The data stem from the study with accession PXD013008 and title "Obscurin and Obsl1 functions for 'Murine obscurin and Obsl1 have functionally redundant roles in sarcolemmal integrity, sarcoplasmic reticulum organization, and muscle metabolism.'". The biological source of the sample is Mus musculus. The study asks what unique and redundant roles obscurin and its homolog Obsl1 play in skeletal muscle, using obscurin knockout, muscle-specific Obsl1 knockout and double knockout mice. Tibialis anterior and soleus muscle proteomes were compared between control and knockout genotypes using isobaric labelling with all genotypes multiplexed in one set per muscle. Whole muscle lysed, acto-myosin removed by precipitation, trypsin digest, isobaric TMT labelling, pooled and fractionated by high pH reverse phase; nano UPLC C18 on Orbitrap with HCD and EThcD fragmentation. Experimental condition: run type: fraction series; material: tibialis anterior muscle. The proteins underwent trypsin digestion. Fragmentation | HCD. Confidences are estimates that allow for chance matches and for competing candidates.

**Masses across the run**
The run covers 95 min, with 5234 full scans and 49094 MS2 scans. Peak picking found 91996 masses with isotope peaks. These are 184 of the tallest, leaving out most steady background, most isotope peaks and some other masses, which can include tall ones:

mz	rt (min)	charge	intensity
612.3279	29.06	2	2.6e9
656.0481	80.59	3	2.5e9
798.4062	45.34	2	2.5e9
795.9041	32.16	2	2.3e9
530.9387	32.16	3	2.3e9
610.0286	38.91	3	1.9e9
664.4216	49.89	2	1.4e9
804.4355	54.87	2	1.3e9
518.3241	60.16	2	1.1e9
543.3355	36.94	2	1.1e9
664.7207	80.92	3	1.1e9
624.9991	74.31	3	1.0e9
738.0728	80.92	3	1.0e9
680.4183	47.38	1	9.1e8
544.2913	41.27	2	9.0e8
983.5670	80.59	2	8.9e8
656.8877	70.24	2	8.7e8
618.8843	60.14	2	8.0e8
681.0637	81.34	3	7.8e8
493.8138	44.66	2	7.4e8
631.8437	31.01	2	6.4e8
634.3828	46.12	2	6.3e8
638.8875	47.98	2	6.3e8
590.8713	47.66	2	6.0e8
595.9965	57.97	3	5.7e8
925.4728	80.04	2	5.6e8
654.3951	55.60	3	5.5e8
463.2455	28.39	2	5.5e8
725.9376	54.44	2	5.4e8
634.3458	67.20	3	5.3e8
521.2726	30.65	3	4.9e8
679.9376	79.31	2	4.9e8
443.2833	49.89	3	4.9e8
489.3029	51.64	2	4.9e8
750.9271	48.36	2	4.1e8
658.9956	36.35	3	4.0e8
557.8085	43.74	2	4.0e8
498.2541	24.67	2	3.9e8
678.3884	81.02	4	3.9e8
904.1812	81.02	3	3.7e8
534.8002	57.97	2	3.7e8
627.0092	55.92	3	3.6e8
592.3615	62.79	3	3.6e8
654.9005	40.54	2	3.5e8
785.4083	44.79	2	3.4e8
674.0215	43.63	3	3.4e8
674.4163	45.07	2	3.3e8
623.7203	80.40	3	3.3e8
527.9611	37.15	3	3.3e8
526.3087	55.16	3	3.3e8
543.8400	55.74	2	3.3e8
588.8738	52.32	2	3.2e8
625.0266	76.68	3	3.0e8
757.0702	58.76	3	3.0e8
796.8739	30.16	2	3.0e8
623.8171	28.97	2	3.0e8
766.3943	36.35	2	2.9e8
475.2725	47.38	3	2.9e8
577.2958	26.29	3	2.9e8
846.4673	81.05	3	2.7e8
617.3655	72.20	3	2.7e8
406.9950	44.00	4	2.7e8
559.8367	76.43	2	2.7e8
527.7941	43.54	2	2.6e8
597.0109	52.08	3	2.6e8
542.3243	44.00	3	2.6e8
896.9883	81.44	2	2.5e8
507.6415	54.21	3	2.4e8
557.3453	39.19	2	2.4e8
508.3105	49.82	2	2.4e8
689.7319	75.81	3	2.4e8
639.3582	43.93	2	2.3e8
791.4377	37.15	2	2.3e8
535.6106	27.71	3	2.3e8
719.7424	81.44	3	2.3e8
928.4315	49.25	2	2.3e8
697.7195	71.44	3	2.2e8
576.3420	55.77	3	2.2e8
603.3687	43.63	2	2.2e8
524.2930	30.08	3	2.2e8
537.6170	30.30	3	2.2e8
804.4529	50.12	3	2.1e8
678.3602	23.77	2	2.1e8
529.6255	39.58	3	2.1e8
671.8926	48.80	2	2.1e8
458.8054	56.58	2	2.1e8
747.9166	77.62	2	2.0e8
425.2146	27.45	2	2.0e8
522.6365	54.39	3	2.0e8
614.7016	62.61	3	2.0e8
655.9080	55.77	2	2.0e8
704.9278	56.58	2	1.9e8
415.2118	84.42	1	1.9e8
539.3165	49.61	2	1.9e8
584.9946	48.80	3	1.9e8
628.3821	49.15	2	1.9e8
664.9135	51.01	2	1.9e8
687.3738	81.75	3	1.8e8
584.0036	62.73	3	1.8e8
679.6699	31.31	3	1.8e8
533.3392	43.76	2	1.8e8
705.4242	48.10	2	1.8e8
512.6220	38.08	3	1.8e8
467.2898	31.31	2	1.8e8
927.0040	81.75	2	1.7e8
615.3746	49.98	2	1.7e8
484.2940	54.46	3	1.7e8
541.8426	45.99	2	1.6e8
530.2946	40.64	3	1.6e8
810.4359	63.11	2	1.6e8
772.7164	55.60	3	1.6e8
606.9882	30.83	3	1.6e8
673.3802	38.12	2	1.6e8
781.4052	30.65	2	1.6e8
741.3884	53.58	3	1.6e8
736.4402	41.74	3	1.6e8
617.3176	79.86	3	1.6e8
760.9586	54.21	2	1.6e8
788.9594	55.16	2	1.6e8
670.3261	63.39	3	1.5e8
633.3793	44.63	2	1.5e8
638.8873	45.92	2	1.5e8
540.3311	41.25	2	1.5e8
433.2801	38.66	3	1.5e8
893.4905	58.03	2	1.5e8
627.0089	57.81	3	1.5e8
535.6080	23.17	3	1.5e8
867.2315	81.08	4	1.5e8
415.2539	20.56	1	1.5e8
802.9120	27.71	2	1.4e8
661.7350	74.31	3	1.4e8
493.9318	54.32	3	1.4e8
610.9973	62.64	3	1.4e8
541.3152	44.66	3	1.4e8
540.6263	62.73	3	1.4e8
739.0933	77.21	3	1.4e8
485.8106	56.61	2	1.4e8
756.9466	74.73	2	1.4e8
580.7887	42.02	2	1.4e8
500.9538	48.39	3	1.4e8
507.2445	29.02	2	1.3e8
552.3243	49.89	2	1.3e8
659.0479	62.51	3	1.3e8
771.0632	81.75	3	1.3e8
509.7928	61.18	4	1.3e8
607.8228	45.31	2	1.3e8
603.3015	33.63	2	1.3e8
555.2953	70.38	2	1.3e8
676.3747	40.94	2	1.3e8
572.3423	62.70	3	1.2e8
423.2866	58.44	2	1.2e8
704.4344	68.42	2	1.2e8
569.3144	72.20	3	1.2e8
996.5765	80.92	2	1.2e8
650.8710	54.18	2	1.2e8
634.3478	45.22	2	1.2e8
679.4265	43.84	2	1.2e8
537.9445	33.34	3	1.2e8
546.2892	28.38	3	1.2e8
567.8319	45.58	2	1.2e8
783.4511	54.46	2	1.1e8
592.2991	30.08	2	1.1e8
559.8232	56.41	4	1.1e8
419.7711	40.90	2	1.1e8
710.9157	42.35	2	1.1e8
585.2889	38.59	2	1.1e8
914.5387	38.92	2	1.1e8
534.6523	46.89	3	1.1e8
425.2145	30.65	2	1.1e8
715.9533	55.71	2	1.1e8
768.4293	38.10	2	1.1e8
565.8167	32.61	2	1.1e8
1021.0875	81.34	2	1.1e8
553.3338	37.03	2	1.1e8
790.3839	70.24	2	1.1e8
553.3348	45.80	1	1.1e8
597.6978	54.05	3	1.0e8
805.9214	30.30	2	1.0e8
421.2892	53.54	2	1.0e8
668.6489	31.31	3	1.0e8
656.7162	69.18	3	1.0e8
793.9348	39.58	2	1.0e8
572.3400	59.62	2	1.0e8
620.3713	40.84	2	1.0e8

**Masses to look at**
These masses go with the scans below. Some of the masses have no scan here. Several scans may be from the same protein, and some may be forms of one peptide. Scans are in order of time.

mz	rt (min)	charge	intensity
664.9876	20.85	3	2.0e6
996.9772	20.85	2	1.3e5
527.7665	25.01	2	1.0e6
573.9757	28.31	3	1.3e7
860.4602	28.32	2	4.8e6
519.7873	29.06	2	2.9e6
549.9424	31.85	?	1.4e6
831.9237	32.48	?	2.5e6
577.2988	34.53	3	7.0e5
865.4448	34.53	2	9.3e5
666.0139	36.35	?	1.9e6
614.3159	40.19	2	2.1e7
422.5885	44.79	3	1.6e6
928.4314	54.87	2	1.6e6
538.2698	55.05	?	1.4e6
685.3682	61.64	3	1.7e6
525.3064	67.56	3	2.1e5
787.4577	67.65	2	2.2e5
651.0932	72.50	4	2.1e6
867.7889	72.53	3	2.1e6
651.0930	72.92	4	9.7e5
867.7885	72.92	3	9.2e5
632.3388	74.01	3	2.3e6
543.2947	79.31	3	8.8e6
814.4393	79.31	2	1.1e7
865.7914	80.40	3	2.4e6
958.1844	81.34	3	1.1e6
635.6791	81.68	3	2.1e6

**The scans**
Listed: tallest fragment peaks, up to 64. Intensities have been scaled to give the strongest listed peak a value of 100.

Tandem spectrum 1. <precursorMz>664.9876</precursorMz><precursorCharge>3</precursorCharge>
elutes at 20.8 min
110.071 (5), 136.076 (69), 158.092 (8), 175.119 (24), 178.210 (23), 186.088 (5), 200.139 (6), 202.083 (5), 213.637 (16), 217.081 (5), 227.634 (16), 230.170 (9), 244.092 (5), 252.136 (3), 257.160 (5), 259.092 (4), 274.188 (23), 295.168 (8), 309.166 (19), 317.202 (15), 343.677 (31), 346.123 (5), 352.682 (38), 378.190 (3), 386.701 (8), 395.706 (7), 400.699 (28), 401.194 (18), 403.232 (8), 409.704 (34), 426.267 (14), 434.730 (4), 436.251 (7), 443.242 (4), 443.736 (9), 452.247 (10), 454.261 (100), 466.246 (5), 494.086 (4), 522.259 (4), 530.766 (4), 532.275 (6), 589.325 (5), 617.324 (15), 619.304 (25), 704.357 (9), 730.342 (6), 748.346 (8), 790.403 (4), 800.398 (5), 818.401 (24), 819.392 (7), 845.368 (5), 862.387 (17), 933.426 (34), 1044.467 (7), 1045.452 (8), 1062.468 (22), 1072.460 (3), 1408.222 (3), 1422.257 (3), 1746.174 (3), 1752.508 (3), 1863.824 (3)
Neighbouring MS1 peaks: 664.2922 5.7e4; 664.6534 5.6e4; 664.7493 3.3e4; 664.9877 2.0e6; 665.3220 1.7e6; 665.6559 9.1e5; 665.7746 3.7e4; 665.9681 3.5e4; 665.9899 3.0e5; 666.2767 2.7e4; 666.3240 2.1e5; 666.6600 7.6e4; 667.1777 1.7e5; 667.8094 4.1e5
Top candidate: [TMT6plex]-SHYSNIEANESEEVR, probability 0.99
Protein: Calpain small subunit 1 (Capns1, O88456)
Matched peaks:
454.261: b2
136.076: imm. Y
352.682: b4(2+)
933.426: y8
409.704: b5(2+)
343.677: b4-H2O(2+)
400.699: b5-H2O(2+)
619.304: y5
175.119: y1
818.401: b5
274.188: y2
1062.468: y9
309.166: b3(2+)
401.194: b5-NH3(2+)
862.387: y7
227.634: b2(2+)
617.324: b3
317.202: b1
426.267: a2
704.357: b4
230.170: whole tag
403.232: y3
748.346: y6
158.092: y1-NH3
1045.452: y9-NH3
1044.467: y9-H2O
436.251: b2-H2O
532.275: y4
730.342: y6-H2O
257.160: y2-NH3
589.325: a3
466.246: b6(2+)
845.368: y7-NH3
217.081: int ES
244.092: int NE
346.123: int ESE
186.088: int AN
202.083: int SN
110.071: imm. H
259.092: int EE
530.766: b7(2+)
522.259: b7-NH3(2+)
790.403: a5

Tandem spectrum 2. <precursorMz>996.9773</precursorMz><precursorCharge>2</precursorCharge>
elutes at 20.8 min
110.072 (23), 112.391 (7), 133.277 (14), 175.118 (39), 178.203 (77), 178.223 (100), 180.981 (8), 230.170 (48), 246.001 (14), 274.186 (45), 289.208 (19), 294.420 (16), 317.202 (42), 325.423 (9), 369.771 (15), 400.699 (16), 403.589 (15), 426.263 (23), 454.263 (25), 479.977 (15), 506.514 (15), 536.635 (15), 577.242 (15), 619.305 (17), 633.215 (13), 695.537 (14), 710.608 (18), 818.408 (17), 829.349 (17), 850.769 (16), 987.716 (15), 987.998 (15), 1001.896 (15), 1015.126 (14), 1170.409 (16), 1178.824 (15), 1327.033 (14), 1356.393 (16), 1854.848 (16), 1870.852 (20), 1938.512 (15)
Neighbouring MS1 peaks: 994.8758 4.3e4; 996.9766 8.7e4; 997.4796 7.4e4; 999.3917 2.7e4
The same neutral mass as scan 1, in a different charge state and at about the same time. Recurring here: that scan's b1, b2, b5, y1, y2 and y5.
Top candidate: [TMT6plex]-SHYSNIEANESEEVR, probability 0.90
Protein: Calpain small subunit 1 (Capns1, O88456)
Matched peaks:
230.170: whole tag
274.186: y2
317.202: b1
175.118: y1
454.263: b2
110.072: imm. H
426.263: a2
289.208: a1
619.305: y5
818.408: b5

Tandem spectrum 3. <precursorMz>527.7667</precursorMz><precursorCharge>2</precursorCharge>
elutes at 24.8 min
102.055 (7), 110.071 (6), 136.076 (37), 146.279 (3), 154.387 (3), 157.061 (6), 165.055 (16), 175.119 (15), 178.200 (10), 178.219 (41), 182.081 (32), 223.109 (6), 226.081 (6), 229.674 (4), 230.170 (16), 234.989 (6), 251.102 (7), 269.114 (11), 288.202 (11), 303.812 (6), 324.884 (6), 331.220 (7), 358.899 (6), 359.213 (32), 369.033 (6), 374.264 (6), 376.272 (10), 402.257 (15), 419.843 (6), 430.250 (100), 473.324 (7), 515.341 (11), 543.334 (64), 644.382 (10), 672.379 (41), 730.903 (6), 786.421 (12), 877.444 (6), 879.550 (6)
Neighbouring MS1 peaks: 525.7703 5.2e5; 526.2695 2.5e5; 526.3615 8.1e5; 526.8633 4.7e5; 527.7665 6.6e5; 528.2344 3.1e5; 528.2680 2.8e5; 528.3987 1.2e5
Top candidate: [TMT6plex]-EAIENSY, probability 0.99
Protein: Carnitine O-palmitoyltransferase 1, muscle isoform (Cpt1b, Q924X2)
Matched peaks:
430.250: b2
543.334: b3
672.379: b4
136.076: imm. Y
359.213: b1
182.081: y1
230.170: whole tag
402.257: a2
786.421: b5
269.114: y2
515.341: a3
644.382: a4
331.220: a1
251.102: y2-H2O
102.055: imm. E

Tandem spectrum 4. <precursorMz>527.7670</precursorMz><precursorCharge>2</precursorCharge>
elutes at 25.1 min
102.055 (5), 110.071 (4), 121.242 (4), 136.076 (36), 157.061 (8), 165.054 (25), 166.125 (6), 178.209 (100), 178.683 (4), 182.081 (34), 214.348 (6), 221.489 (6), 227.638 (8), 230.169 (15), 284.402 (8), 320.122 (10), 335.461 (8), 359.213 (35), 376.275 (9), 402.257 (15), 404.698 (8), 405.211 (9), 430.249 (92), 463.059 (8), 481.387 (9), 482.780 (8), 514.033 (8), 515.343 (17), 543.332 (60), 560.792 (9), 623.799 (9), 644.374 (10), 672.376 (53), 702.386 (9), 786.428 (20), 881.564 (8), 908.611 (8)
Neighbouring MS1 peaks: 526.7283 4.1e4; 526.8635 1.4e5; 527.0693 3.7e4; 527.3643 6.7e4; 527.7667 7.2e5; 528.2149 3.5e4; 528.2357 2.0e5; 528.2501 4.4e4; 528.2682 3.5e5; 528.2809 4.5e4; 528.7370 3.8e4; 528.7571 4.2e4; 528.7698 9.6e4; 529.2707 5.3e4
The same precursor as scan 3 and at about the same time. Recurring here: that scan's b1, b2, b3, b4 and y1.
Top candidate: [TMT6plex]-EAIENSY, probability 0.99
Protein: Carnitine O-palmitoyltransferase 1, muscle isoform (Cpt1b, Q924X2)
Matched peaks:
430.249: b2
543.332: b3
672.376: b4
136.076: imm. Y
359.213: b1
182.081: y1
515.343: a3
230.169: whole tag
402.257: a2
102.055: imm. E

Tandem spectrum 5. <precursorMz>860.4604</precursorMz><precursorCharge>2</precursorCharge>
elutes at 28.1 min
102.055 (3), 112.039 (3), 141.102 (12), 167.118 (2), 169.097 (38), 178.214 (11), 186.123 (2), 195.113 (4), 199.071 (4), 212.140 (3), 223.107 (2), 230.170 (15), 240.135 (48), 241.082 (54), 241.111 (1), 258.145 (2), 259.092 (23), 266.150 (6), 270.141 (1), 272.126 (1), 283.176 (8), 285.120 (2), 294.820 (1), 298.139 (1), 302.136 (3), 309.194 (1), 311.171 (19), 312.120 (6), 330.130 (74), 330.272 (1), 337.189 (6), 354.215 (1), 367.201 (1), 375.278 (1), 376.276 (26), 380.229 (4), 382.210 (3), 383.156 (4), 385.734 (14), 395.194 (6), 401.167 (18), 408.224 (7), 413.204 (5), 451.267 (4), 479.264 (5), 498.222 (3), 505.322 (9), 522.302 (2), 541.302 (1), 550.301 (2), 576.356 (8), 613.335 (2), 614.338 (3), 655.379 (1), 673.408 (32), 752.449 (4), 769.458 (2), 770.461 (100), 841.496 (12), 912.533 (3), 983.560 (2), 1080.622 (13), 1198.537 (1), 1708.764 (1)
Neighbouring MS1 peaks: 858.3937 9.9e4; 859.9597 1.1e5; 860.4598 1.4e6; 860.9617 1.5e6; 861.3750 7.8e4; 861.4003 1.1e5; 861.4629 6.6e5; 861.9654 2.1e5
Top candidate: [Acetyl]-SEAAPAAPAAAPPAEK[TMT6plex], probability 0.99
Protein: Histone H1.2 (H1-2, P15864)
Matched peaks:
770.461: y5
330.130: b3
241.082: b2-H2O
240.135: int AAP
169.097: int AP
673.408: y4
376.276: y1
259.092: b2
311.171: int AAPA
401.167: b4
230.170: whole tag
1080.622: y9
141.102: int AP-CO
841.496: y6
505.322: y2
576.356: y3
408.224: int PAAPA
337.189: int PAAP
395.194: int PPAE
266.150: int APP
312.120: b3-H2O
479.264: int PAAPAA
752.449: y5-H2O
383.156: b4-H2O
195.113: int PP
102.055: a1
302.136: a3
912.533: y7
498.222: b5
167.118: int PP-CO
298.139: int PAE
272.126: int EAA

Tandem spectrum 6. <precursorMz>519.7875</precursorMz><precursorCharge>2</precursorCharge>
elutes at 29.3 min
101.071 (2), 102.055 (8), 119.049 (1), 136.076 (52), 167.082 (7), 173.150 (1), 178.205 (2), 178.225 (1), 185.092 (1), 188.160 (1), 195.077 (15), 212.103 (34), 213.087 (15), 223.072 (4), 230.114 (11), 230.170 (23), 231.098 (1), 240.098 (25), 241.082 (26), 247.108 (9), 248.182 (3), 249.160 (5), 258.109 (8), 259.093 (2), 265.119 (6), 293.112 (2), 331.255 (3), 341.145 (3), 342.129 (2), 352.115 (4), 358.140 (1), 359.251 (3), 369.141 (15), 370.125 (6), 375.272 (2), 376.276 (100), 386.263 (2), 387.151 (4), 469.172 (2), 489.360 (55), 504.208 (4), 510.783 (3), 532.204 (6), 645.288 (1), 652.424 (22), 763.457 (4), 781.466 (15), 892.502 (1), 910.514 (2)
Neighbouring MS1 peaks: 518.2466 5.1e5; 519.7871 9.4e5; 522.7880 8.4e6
Top candidate: no reliable match

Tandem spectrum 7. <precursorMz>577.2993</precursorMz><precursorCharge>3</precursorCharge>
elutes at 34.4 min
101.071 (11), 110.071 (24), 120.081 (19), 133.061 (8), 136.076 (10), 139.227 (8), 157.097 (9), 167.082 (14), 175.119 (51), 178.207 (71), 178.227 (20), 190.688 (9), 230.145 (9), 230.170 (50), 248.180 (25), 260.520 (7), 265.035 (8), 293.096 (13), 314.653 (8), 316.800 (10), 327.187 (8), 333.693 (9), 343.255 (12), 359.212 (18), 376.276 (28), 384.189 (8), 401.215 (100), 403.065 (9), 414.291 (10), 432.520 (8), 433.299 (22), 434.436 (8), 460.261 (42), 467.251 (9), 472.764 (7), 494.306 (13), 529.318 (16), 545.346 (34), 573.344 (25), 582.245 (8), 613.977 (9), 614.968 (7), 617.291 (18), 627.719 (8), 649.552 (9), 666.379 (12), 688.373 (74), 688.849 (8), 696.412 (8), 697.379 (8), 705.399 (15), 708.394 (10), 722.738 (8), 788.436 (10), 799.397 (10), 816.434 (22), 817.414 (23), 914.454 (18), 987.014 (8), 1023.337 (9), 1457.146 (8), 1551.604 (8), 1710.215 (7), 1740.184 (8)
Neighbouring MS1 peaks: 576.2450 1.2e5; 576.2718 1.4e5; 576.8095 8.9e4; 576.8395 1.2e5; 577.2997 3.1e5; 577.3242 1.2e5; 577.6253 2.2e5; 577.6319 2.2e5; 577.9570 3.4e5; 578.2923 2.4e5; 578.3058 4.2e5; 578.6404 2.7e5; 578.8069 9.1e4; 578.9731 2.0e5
Top candidate: [TMT6plex]-ETLDQPSLTDPER, probability 0.99
Protein: Transmembrane protein 143 (Tmem143, Q8VD26)
Matched peaks:
401.215: y3
688.373: b4
175.119: y1
230.170: whole tag
460.261: b2
545.346: a3
573.344: b3
817.414: y7
816.434: b5
914.454: y8
359.212: b1
617.291: y5
101.071: imm. Q
788.436: a5
799.397: b5-NH3
384.189: y3-NH3

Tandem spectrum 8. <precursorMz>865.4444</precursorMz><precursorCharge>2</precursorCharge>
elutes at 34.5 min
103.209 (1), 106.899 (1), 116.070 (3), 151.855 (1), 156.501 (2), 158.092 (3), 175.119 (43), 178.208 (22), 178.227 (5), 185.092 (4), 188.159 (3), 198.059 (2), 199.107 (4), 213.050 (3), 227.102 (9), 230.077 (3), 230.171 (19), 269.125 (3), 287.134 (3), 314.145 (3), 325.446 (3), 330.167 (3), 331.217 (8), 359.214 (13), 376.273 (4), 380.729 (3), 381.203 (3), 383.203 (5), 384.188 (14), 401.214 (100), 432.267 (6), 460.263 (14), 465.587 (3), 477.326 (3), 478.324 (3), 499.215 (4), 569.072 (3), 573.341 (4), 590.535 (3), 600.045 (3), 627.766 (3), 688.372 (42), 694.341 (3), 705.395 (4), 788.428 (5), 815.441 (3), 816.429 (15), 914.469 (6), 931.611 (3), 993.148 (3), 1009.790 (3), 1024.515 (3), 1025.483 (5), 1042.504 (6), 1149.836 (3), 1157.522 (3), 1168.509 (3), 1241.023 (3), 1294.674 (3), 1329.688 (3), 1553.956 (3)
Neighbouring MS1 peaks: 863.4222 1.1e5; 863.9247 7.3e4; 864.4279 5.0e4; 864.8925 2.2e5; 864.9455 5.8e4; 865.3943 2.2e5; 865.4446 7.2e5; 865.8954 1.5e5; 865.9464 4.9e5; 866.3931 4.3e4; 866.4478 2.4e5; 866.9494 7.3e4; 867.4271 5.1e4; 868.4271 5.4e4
Same neutral mass as scan 7, at another charge and at about the same time. Recurring here: that scan's b1, b2, b3, b4, b5, y1, y3 and y8.
Top candidate: [TMT6plex]-ETLDQPSLTDPER, probability 0.99
Protein: Transmembrane protein 143 (Tmem143, Q8VD26)
Matched peaks:
401.214: y3
175.119: y1
688.372: b4
230.171: whole tag
816.429: b5
384.188: y3-NH3
460.263: b2
359.214: b1
227.102: int PE
331.217: a1
432.267: a2
914.469: y8
1042.504: y9
383.203: y3-H2O
1025.483: y9-NH3
199.107: int PE-CO
573.341: b3
499.215: y4-NH3
185.092: int PS
1329.688: b10
287.134: y2-NH3
158.092: y1-NH3
330.167: int TLD
1157.522: y10
1024.515: y9-H2O

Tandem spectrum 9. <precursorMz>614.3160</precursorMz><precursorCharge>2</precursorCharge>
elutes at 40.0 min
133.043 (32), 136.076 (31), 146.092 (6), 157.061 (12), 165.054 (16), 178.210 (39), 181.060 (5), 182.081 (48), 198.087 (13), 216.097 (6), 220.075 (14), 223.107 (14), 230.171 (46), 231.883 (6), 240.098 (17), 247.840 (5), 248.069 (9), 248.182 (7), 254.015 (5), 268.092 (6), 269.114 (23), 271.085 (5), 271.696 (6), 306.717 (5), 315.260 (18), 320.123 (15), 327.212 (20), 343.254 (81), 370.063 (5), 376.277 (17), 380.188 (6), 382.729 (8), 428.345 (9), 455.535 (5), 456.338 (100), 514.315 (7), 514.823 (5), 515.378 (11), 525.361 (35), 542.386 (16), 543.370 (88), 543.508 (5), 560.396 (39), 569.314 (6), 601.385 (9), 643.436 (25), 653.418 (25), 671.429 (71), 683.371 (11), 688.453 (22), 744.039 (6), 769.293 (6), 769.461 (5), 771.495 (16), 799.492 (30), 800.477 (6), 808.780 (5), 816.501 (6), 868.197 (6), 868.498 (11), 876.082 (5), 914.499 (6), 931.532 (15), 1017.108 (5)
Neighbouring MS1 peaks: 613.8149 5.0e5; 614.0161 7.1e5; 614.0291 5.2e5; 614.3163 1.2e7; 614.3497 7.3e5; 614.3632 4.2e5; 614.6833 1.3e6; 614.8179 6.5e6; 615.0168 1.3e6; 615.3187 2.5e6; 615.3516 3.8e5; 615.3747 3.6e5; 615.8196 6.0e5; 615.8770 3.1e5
Top candidate: [TMT6plex]-LLSQQC[Carbamidomethyl]SY, probability 0.99
Protein: Sarcalumenin (Srl, Q7TQ48)
Matched peaks:
456.338: b2
543.370: b3
343.254: b1
671.429: b4
182.081: y1
230.171: whole tag
525.361: b3-H2O
133.043: imm. C(cam)
136.076: imm. Y
799.492: b5
653.418: b4-H2O
643.436: a4
269.114: y2
315.260: a1
771.495: a5
220.075: int C[Carbamidomethyl]S-CO
198.087: int SQ-H2O
515.378: a3
248.069: int C[Carbamidomethyl]S
428.345: a2
216.097: int SQ

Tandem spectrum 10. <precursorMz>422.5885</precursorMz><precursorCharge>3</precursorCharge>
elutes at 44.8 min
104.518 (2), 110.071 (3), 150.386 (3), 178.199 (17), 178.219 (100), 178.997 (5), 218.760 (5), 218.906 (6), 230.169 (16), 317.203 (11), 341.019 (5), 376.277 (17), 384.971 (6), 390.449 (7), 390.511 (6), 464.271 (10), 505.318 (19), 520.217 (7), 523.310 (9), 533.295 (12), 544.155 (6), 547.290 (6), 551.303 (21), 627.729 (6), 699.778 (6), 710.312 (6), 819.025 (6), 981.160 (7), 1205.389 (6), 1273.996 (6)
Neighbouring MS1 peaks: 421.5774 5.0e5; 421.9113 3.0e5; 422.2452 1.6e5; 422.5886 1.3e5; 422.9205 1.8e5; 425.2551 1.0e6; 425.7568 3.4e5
Top candidate: [TMT6plex]-SFSPLEK[TMT6plex], probability 0.98
Protein: Sarcalumenin (Srl, Q7TQ48)
Matched peaks:
551.303: b3
505.318: y2
376.277: y1
230.169: whole tag
533.295: b3-H2O
317.203: b1
464.271: b2
523.310: a3

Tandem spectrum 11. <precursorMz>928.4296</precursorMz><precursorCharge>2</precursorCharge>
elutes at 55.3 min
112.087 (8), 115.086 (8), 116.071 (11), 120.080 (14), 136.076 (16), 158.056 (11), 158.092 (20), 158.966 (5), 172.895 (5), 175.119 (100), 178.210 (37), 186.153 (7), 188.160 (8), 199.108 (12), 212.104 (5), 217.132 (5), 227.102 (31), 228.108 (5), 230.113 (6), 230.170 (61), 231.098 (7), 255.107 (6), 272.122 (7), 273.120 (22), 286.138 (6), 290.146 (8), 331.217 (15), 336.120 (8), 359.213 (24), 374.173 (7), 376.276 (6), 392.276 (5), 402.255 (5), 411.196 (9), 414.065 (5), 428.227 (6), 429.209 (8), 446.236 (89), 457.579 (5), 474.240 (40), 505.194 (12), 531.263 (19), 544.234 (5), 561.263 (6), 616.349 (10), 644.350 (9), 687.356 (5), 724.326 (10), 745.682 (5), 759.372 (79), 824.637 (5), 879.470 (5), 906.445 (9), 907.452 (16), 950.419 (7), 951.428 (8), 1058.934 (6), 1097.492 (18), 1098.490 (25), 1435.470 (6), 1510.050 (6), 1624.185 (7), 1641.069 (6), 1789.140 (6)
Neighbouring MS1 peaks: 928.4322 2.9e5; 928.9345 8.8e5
Top candidate: unknown

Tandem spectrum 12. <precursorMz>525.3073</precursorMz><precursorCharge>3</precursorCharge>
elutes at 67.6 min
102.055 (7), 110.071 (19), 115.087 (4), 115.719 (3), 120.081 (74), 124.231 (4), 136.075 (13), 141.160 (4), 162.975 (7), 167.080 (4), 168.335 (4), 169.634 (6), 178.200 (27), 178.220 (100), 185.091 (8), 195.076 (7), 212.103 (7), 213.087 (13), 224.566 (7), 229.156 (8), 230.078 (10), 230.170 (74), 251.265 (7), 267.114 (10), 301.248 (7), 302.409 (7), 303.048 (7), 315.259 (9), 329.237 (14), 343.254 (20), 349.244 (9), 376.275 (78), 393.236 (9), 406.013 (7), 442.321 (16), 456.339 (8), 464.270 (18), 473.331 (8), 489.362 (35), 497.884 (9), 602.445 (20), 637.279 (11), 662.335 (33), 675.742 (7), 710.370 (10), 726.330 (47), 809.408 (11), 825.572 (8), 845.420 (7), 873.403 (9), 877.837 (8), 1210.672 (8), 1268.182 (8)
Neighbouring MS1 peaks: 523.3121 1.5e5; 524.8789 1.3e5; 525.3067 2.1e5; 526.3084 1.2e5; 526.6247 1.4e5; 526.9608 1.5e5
Top candidate: [TMT6plex]-YAM[Oxidation]DFVLIK[TMT6plex], probability 0.99
Protein: Carnitine O-palmitoyltransferase 1, muscle isoform (Cpt1b, Q924X2)
Matched peaks:
376.275: y1
120.081: imm. F
230.170: whole tag
726.330: b4
489.362: y2
662.335: b4-CH4SO
602.445: y3
464.270: b2
136.075: imm. Y
809.408: b5-CH4SO
873.403: b5
393.236: b1

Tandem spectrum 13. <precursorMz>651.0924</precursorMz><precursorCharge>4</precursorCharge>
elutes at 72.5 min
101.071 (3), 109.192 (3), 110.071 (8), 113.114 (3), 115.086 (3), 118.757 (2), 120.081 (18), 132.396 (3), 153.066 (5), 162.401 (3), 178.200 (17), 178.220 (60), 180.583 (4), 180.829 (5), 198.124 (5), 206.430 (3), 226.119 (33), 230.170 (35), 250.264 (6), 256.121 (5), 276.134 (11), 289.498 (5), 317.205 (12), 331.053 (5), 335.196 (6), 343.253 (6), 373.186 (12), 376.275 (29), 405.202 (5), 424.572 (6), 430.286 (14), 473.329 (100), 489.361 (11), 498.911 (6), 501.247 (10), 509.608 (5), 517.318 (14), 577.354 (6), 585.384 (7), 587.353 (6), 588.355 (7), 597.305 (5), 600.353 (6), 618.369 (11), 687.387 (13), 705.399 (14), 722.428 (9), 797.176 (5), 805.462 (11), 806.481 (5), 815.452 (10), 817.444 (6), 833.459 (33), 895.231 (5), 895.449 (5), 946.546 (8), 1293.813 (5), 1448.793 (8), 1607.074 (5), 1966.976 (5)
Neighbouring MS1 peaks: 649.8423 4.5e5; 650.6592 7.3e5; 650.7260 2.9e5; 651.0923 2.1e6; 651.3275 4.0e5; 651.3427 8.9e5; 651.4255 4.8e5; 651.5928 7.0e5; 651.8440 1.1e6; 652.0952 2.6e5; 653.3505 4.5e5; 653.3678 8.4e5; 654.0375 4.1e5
Top candidate: [TMT6plex]-SLSTSQIPQFQIC[Carbamidomethyl]M[Oxidation]FDPK[TMT6plex], probability 0.95
Protein: Carnitine O-palmitoyltransferase 1, muscle isoform (Cpt1b, Q924X2)
Matched peaks:
473.329: y2
230.170: whole tag
226.119: int PQ
833.459: b6
376.275: y1
120.081: imm. F
705.399: b5
517.318: b3
430.286: b2
687.387: b5-H2O
317.205: b1
373.186: int PQF
276.134: int QF
618.369: b4
805.462: a6
815.452: b6-H2O
501.247: int PQFQ
946.546: b7
588.355: y3
600.353: b4-H2O
198.124: int PQ-CO
1966.976: y14-NH3
101.071: imm. Q

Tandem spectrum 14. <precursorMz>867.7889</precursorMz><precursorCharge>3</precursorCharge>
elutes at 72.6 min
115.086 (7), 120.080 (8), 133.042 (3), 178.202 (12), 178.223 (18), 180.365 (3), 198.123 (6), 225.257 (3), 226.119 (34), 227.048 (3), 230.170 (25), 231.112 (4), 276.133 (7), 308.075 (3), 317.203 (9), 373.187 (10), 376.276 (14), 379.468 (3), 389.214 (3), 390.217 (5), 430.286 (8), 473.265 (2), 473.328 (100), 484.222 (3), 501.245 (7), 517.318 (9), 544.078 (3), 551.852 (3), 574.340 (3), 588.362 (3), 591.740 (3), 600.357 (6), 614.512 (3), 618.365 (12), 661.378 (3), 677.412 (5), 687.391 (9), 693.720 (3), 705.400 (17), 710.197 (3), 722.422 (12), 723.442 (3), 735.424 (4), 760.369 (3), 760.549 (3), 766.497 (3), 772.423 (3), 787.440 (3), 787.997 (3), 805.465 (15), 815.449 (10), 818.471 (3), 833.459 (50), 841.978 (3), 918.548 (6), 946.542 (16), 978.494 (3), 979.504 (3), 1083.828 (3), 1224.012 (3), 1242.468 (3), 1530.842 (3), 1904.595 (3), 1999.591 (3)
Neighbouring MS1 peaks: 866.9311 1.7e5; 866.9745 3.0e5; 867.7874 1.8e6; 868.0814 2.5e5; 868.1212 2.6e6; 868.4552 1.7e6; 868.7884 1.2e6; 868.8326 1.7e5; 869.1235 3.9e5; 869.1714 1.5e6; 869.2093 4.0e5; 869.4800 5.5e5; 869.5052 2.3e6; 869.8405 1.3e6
The same neutral mass as scan 13, in a different charge state and at about the same time. Recurring here: that scan's b3, b4, b5, b6, b7, y1, y2 and y3.
Top candidate: [TMT6plex]-SLSTSQIPQFQIC[Carbamidomethyl]M[Oxidation]FDPK[TMT6plex], probability 0.98
Protein: Carnitine O-palmitoyltransferase 1, muscle isoform (Cpt1b, Q924X2)
Matched peaks:
473.328: y2
833.459: b6
226.119: int PQ
230.170: whole tag
705.400: b5
946.542: b7
805.465: a6
376.276: y1
618.365: b4
815.449: b6-H2O
373.187: int PQF
687.391: b5-H2O
517.318: b3
317.203: b1
430.286: b2
120.080: imm. F
501.245: int PQFQ
276.133: int QF
918.548: a7
198.123: int PQ-CO
600.357: b4-H2O
735.424: y4
308.075: int C[Carbamidomethyl]M[Oxidation]
133.042: imm. C(cam)
979.504: y6-CH4SO iso1
978.494: y6-CH4SO
588.362: y3

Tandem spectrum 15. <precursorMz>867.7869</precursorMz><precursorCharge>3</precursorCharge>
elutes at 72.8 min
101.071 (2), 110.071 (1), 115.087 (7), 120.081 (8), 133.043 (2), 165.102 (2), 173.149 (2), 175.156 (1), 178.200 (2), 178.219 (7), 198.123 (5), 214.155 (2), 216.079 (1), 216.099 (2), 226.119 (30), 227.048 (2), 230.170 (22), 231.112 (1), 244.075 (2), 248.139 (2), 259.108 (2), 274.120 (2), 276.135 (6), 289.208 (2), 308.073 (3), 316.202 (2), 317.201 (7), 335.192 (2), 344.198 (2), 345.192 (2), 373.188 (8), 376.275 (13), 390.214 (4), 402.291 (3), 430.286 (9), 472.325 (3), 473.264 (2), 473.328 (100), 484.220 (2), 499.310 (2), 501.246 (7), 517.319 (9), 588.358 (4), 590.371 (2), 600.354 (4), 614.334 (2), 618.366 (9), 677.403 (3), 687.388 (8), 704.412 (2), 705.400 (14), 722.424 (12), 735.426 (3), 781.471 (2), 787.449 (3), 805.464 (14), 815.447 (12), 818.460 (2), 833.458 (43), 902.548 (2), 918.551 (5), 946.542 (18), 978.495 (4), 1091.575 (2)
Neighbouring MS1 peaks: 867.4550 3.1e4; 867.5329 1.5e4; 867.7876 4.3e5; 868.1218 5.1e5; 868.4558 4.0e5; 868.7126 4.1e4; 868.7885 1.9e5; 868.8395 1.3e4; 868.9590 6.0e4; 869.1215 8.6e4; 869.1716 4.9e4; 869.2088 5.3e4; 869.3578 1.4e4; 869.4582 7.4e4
Same neutral mass as scan 13, at another charge and at about the same time. Recurring here: scan 13's b3, b4, b5, b6, b7, y1, y2 and y3.
Top candidate: [TMT6plex]-SLSTSQIPQFQIC[Carbamidomethyl]M[Oxidation]FDPK[TMT6plex], probability 0.95
Protein: Carnitine O-palmitoyltransferase 1, muscle isoform (Cpt1b, Q924X2)
Matched peaks:
473.328: y2
833.458: b6
226.119: int PQ
230.170: whole tag
946.542: b7
705.400: b5
805.464: a6
376.275: y1
815.447: b6-H2O
618.366: b4
517.319: b3
430.286: b2
373.188: int PQF
120.081: imm. F
687.388: b5-H2O
317.201: b1
501.246: int PQFQ
276.135: int QF
918.551: a7
198.123: int PQ-CO
588.358: y3
600.354: b4-H2O
978.495: y6-CH4SO
735.426: y4
402.291: a2
677.403: a5
308.073: int C[Carbamidomethyl]M[Oxidation]
499.310: b3-H2O
133.043: imm. C(cam)
818.460: y5-CH4SO
590.371: a4
101.071: imm. Q
274.120: int IC[Carbamidomethyl]
248.139: int QF-CO
614.334: int PQFQI
289.208: a1
1091.575: y7-CH4SO
216.099: int SQ

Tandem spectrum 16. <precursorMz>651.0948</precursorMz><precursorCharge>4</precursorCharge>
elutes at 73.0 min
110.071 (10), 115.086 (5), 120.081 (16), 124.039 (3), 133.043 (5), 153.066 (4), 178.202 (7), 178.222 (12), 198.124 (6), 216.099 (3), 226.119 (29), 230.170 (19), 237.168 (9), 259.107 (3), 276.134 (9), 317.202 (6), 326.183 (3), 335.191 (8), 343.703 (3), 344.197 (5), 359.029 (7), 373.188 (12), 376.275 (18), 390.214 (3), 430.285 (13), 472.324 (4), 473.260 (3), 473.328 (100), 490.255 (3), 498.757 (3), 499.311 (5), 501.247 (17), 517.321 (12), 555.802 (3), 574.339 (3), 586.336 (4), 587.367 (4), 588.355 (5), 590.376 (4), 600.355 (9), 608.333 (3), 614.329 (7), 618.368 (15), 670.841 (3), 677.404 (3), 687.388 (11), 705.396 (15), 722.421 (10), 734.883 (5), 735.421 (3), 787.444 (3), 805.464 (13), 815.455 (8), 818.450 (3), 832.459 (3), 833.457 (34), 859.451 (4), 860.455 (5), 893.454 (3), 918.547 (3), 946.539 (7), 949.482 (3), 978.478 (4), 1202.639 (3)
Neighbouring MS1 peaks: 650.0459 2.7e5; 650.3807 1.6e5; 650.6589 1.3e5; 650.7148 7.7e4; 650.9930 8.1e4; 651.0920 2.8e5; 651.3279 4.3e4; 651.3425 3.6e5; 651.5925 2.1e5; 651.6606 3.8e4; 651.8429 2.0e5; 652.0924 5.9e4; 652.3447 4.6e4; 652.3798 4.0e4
The same neutral mass as scan 14, in a different charge state and at about the same time. Recurring here: scan 14's b4, b5, b6, b7, y1, y2, y3 and y4.
Top candidate: [TMT6plex]-SLSTSQIPQFQIC[Carbamidomethyl]M[Oxidation]FDPK[TMT6plex], probability 0.98
Protein: Carnitine O-palmitoyltransferase 1, muscle isoform (Cpt1b, Q924X2)
Matched peaks:
473.328: y2
833.457: b6
226.119: int PQ
230.170: whole tag
376.275: y1
501.247: int PQFQ
120.081: imm. F
618.368: b4
705.396: b5
430.285: b2
805.464: a6
517.321: b3
373.188: int PQF
687.388: b5-H2O
600.355: b4-H2O
237.168: y2(2+)
276.134: int QF
614.329: int PQFQI
946.539: b7
317.202: b1
198.124: int PQ-CO
588.355: y3
499.311: b3-H2O
133.043: imm. C(cam)
735.421: y4
677.404: a5
918.547: a7
216.099: int SQ

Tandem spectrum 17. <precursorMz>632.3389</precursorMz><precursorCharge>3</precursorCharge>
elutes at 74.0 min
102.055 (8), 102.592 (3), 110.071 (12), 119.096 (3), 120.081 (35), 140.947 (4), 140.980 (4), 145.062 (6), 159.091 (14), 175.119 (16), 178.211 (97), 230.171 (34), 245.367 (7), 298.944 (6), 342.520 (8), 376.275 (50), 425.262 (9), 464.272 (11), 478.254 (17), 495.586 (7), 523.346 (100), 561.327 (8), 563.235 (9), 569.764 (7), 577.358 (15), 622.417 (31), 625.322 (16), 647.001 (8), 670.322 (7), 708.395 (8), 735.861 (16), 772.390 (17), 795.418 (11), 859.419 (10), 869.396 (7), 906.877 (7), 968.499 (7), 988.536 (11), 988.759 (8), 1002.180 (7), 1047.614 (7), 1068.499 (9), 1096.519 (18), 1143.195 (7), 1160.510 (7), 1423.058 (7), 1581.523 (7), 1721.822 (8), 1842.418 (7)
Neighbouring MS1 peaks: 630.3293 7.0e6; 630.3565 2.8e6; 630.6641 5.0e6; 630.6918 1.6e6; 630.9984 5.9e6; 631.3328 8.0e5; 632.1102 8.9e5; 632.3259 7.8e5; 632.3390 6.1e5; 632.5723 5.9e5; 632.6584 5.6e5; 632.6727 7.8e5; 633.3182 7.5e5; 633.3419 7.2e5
Top candidate: [TMT6plex]-M[Oxidation]TFFSDGELVFK[TMT6plex], probability 0.99
Protein: Sarcalumenin (Srl, Q7TQ48)
Matched peaks:
523.346: y2
376.275: y1
120.081: imm. F
230.171: whole tag
622.417: y3
1096.519: b8-CH4SO
478.254: b2
772.390: b4
625.322: b3
859.419: b5
102.055: imm. E
561.327: b3-CH4SO
708.395: b4-CH4SO
1160.510: b8

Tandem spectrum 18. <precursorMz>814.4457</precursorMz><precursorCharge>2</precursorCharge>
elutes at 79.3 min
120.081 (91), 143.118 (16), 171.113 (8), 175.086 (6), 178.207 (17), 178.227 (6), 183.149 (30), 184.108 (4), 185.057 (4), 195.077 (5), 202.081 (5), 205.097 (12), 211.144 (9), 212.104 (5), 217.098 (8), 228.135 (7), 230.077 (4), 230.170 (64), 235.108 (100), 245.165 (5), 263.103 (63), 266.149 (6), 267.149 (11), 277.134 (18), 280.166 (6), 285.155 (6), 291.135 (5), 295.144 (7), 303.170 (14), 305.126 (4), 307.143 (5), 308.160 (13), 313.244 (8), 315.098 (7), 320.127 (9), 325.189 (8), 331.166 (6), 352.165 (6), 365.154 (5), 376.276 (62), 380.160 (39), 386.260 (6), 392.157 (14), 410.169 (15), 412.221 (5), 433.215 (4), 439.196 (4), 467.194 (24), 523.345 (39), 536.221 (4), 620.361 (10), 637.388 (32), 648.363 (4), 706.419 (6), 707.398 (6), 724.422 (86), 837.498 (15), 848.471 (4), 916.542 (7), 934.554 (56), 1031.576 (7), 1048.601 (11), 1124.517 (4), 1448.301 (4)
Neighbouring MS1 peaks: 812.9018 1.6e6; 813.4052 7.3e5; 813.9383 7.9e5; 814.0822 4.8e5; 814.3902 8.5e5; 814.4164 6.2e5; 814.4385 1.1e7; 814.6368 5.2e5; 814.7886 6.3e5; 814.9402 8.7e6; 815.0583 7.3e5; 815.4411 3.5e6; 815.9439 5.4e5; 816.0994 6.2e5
Top candidate: DFFGINPISNFK[TMT6plex], probability 0.90
Protein: Sarcalumenin (Srl, Q7TQ48)
Matched peaks:
235.108: a2
120.081: imm. F
724.422: y4
230.170: whole tag
263.103: b2
376.276: y1
934.554: y6
523.345: y2
637.388: y3
183.149: int PI-CO
467.194: b4
143.118: int GI-CO
410.169: b3
837.498: y5
392.157: b3-H2O
205.097: int FG
267.149: int FF-CO
1048.601: y7
620.361: y3-NH3
211.144: int PI
171.113: int GI
325.189: int INP
228.135: int IN
295.144: int FF
916.542: y6-H2O
1031.576: y7-NH3
707.398: y4-NH3
285.155: int GIN
352.165: int FFG
706.419: y4-H2O
212.104: int NP
202.081: int SN
412.221: int NPIS
184.108: int NP-CO
439.196: a4

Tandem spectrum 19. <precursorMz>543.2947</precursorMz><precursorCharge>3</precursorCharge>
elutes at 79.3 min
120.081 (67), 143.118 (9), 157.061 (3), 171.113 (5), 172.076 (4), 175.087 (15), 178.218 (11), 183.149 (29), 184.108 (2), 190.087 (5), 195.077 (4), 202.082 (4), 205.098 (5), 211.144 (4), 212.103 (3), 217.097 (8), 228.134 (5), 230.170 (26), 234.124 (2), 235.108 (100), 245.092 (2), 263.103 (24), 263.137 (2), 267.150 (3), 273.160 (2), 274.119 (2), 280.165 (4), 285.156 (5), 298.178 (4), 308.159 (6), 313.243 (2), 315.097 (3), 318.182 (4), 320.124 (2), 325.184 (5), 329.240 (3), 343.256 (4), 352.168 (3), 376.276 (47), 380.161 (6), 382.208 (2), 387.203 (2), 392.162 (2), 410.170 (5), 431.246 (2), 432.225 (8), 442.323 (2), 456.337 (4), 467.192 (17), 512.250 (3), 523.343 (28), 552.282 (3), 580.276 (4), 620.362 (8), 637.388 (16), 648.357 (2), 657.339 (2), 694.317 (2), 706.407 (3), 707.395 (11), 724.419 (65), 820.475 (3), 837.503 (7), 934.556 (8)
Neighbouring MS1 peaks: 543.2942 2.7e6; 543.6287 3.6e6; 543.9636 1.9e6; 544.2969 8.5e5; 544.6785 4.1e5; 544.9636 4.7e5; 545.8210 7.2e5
The same neutral mass as scan 18, at another charge and at about the same time. Shared peaks include that scan's b3, b4, y1, y2, y3, y4, y5 and y6.
Top candidate: DFFGINPISNFK[TMT6plex], probability 0.99
Protein: Sarcalumenin (Srl, Q7TQ48)
Matched peaks:
235.108: a2
120.081: imm. F
724.419: y4
376.276: y1
183.149: int PI-CO
523.343: y2
230.170: whole tag
263.103: b2
467.192: b4
637.388: y3
707.395: y4-NH3
143.118: int GI-CO
934.556: y6
432.225: int FGIN
620.362: y3-NH3
837.503: y5
410.170: b3
285.156: int GIN
205.098: int FG
228.134: int IN
325.184: int INP
171.113: int GI
211.144: int PI
202.082: int SN
298.178: int PIS
580.276: b5
280.165: int PIS-H2O
318.182: int FGI
212.103: int NP
706.407: y4-H2O
552.282: a5
352.168: int FFG
820.475: y5-NH3
392.162: b3-H2O
245.092: b2-H2O
694.317: b6
382.208: int GINP
184.108: int NP-CO

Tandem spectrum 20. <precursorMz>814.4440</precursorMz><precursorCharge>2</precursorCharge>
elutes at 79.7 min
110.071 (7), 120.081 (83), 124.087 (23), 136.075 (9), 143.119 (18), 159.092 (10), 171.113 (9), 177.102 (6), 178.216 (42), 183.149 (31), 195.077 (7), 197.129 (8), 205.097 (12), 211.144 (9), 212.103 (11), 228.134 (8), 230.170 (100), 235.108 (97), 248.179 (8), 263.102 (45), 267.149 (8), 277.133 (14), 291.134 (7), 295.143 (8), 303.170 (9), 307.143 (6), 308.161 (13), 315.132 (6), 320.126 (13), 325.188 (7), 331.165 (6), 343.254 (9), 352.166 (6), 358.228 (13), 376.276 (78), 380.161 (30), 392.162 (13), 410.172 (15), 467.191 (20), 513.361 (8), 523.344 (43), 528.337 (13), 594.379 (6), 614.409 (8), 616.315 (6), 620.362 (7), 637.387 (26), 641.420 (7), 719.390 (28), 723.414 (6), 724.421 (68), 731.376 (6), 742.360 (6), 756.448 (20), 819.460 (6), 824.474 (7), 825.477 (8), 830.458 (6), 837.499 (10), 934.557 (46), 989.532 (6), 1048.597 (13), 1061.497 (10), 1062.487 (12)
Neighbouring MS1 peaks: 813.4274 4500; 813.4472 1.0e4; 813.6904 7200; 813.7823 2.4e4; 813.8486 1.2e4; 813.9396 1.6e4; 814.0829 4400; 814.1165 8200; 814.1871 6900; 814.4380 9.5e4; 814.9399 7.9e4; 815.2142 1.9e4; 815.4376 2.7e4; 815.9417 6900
The same precursor as scan 18 and at about the same time. The peaks in common include that scan's b4, y1, y2, y3, y4, y5, y6 and y7.
Top candidate: DFFGINPISNFK[TMT6plex], probability 0.90
Protein: Sarcalumenin (Srl, Q7TQ48)
Matched peaks:
230.170: whole tag
235.108: a2
120.081: imm. F
376.276: y1
724.421: y4
934.557: y6
263.102: b2
523.344: y2
183.149: int PI-CO
637.387: y3
467.191: b4
143.119: int GI-CO
410.172: b3
1048.597: y7
392.162: b3-H2O
205.097: int FG
212.103: int NP
837.499: y5
211.144: int PI
171.113: int GI
295.143: int FF
228.134: int IN
267.149: int FF-CO
620.362: y3-NH3
325.188: int INP
352.166: int FFG
177.102: int FG-CO

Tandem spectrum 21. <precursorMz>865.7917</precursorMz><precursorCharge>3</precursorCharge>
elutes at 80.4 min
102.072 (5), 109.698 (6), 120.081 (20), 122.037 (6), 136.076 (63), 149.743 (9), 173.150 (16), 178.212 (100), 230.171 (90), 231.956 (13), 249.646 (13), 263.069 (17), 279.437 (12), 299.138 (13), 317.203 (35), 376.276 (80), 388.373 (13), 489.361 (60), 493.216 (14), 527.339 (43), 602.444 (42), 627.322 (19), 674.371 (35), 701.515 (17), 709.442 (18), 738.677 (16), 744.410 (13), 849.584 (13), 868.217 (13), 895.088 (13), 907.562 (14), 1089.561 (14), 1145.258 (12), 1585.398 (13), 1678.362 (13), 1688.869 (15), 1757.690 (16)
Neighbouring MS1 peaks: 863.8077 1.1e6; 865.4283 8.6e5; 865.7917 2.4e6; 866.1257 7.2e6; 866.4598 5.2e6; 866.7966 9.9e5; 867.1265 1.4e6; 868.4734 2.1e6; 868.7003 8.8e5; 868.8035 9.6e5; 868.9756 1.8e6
Against scan 12, the neutral mass is about 1021.45 Da heavier. Recurring here: scan 12's y1, y2 and y3.
Top candidate: [TMT6plex]-SPLM[Oxidation]VNSNYYAM[Oxidation]DFVLIK[TMT6plex], probability 0.90
Protein: Carnitine O-palmitoyltransferase 1, muscle isoform (Cpt1b, Q924X2)
Matched peaks:
230.171: whole tag
376.276: y1
136.076: imm. Y
489.361: y2
527.339: b3
602.444: y3
317.203: b1
674.371: b4
120.081: imm. F
709.442: b5-CH4SO
263.069: int M[Oxidation]D
701.515: y4

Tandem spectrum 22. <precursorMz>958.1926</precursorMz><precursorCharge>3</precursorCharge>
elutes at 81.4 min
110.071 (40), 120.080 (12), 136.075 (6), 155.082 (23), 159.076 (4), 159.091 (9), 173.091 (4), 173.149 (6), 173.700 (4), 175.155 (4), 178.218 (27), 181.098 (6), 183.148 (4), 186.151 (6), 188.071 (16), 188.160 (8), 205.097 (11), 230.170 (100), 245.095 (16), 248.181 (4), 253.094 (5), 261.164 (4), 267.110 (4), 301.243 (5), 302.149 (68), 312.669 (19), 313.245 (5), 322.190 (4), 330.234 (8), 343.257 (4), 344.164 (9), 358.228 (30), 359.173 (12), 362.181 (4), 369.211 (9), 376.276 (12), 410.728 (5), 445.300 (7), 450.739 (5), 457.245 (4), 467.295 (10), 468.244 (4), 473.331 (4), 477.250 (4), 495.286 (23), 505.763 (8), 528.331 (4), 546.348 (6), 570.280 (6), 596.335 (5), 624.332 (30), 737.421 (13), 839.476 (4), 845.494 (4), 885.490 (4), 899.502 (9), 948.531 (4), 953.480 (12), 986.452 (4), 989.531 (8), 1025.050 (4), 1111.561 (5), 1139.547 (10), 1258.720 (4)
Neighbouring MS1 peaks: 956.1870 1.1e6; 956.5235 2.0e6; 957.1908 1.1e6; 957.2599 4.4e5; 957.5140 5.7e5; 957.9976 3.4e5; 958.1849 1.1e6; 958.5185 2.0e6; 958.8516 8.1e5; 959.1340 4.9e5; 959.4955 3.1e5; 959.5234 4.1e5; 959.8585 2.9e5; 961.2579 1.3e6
Top candidate: [TMT6plex]-QHEITDGEITSK[TMT6plex]PM[Oxidation]VLFLGPW, probability 0.85
Protein: Sarcalumenin (Srl, Q7TQ48)
Matched peaks:
230.170: whole tag
302.149: y2
110.071: imm. H
624.332: b3
358.228: b1
495.286: b2
155.082: int GP
312.669: b3(2+)
245.095: int PM[Oxidation]
737.421: b4
953.480: b6
359.173: y3
120.080: imm. F
205.097: y1
1139.547: b8
467.295: a2
344.164: int PM[Oxidation]V
159.091: imm. W
369.211: b4(2+)
899.502: b12(2+)
330.234: a1
505.763: b7(2+)
445.300: int SK[TMT6plex]
546.348: int TSK[TMT6plex]
570.280: b8(2+)
596.335: a3
410.728: b5-H2O(2+)
1111.561: a8
477.250: b6(2+)
468.244: b6-H2O(2+)
528.331: int TSK[TMT6plex]-H2O
457.245: int PM[Oxidation]VL
267.110: int HE

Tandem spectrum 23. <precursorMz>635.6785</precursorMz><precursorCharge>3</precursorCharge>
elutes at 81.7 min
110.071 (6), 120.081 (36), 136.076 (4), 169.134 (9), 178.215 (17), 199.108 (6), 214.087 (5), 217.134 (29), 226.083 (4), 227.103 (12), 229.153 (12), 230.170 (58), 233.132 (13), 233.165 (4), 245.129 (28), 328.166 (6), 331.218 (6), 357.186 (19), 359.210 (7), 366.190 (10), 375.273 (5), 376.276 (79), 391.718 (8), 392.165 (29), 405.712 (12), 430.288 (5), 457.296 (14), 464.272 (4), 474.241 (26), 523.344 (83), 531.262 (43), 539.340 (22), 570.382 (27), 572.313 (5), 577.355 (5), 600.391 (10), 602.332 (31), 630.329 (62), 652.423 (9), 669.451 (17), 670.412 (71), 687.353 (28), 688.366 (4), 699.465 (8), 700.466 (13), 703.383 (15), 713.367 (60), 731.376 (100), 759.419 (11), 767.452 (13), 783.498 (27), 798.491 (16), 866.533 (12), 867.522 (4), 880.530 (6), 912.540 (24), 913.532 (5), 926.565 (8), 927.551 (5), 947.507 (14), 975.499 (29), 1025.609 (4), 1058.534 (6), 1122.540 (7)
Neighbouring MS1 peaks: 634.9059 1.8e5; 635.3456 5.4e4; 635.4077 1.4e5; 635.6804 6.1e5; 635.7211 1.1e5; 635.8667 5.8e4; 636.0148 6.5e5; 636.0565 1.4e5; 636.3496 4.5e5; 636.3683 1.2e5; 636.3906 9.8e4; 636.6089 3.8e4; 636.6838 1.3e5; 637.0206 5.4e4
Top candidate: [TMT6plex]-EDGVTPFM[Oxidation]IFFK[TMT6plex], probability 0.99
Protein: Translationally-controlled tumor protein (Tpt1, P63028)
Matched peaks:
731.376: b5
523.344: y2
376.276: y1
670.412: y3
630.329: b4
713.367: b5-H2O
230.170: whole tag
531.262: b3
120.081: imm. F
602.332: a4
392.165: int PFM[Oxidation]
217.134: int PF-CO
975.499: b7
245.129: int PF
783.498: y4
474.241: b2
703.383: a5
947.507: a7
866.533: y5-CH4SO
359.210: b1
1122.540: b8
1058.534: b8-CH4SO
331.218: a1
199.108: int TP

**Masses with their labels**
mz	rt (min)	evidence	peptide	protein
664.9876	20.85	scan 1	[TMT6plex]-SHYSNIEANESEEVR	Capns1
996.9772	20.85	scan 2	[TMT6plex]-SHYSNIEANESEEVR	Capns1
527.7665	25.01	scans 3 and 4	[TMT6plex]-EAIENSY	Cpt1b
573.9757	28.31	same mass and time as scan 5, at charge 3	[Acetyl]-SEAAPAAPAAAPPAEK[TMT6plex]	H1-2
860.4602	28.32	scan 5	[Acetyl]-SEAAPAAPAAAPPAEK[TMT6plex]	H1-2
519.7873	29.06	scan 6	unlabelled	-
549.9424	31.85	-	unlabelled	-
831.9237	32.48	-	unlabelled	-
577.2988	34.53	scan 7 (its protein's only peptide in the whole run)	[TMT6plex]-ETLDQPSLTDPER	Tmem143 (rests on one peptide)
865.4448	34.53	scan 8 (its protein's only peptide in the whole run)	[TMT6plex]-ETLDQPSLTDPER	Tmem143 (rests on one peptide)
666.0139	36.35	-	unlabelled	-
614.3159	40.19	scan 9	[TMT6plex]-LLSQQC[Carbamidomethyl]SY	Srl
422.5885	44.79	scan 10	[TMT6plex]-SFSPLEK[TMT6plex]	Srl
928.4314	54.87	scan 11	unlabelled	-
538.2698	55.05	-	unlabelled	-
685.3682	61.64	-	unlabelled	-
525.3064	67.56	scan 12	[TMT6plex]-YAM[Oxidation]DFVLIK[TMT6plex]	Cpt1b
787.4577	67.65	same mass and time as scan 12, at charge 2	[TMT6plex]-YAM[Oxidation]DFVLIK[TMT6plex]	Cpt1b
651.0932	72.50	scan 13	[TMT6plex]-SLSTSQIPQFQIC[Carbamidomethyl]M[Oxidation]FDPK[TMT6plex]	Cpt1b
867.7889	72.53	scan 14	[TMT6plex]-SLSTSQIPQFQIC[Carbamidomethyl]M[Oxidation]FDPK[TMT6plex]	Cpt1b
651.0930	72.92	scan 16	[TMT6plex]-SLSTSQIPQFQIC[Carbamidomethyl]M[Oxidation]FDPK[TMT6plex]	Cpt1b
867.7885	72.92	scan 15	[TMT6plex]-SLSTSQIPQFQIC[Carbamidomethyl]M[Oxidation]FDPK[TMT6plex]	Cpt1b
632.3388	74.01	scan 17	[TMT6plex]-M[Oxidation]TFFSDGELVFK[TMT6plex]	Srl
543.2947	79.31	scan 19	DFFGINPISNFK[TMT6plex]	Srl
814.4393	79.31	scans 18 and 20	DFFGINPISNFK[TMT6plex]	Srl
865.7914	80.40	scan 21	[TMT6plex]-SPLM[Oxidation]VNSNYYAM[Oxidation]DFVLIK[TMT6plex]	Cpt1b
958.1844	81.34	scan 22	[TMT6plex]-QHEITDGEITSK[TMT6plex]PM[Oxidation]VLFLGPW	Srl
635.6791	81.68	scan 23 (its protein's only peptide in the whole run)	[TMT6plex]-EDGVTPFM[Oxidation]IFFK[TMT6plex]	Tpt1 (rests on one peptide)

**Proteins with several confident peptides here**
- Scans 3, 4, 12, 13, 14, 15, 16 and 21: 4 peptides of Carnitine O-palmitoyltransferase 1, muscle isoform (Cpt1b, Q924X2). These scans cover residues 248-265, 528-534 and 683-700 of its 772 residues.
- Scans 9, 10, 17, 18, 19, 20 and 22: 5 peptides of Sarcalumenin (Srl, Q7TQ48). These scans cover residues 81-101, 157-163, 357-368 and 402-421 of its 472 residues.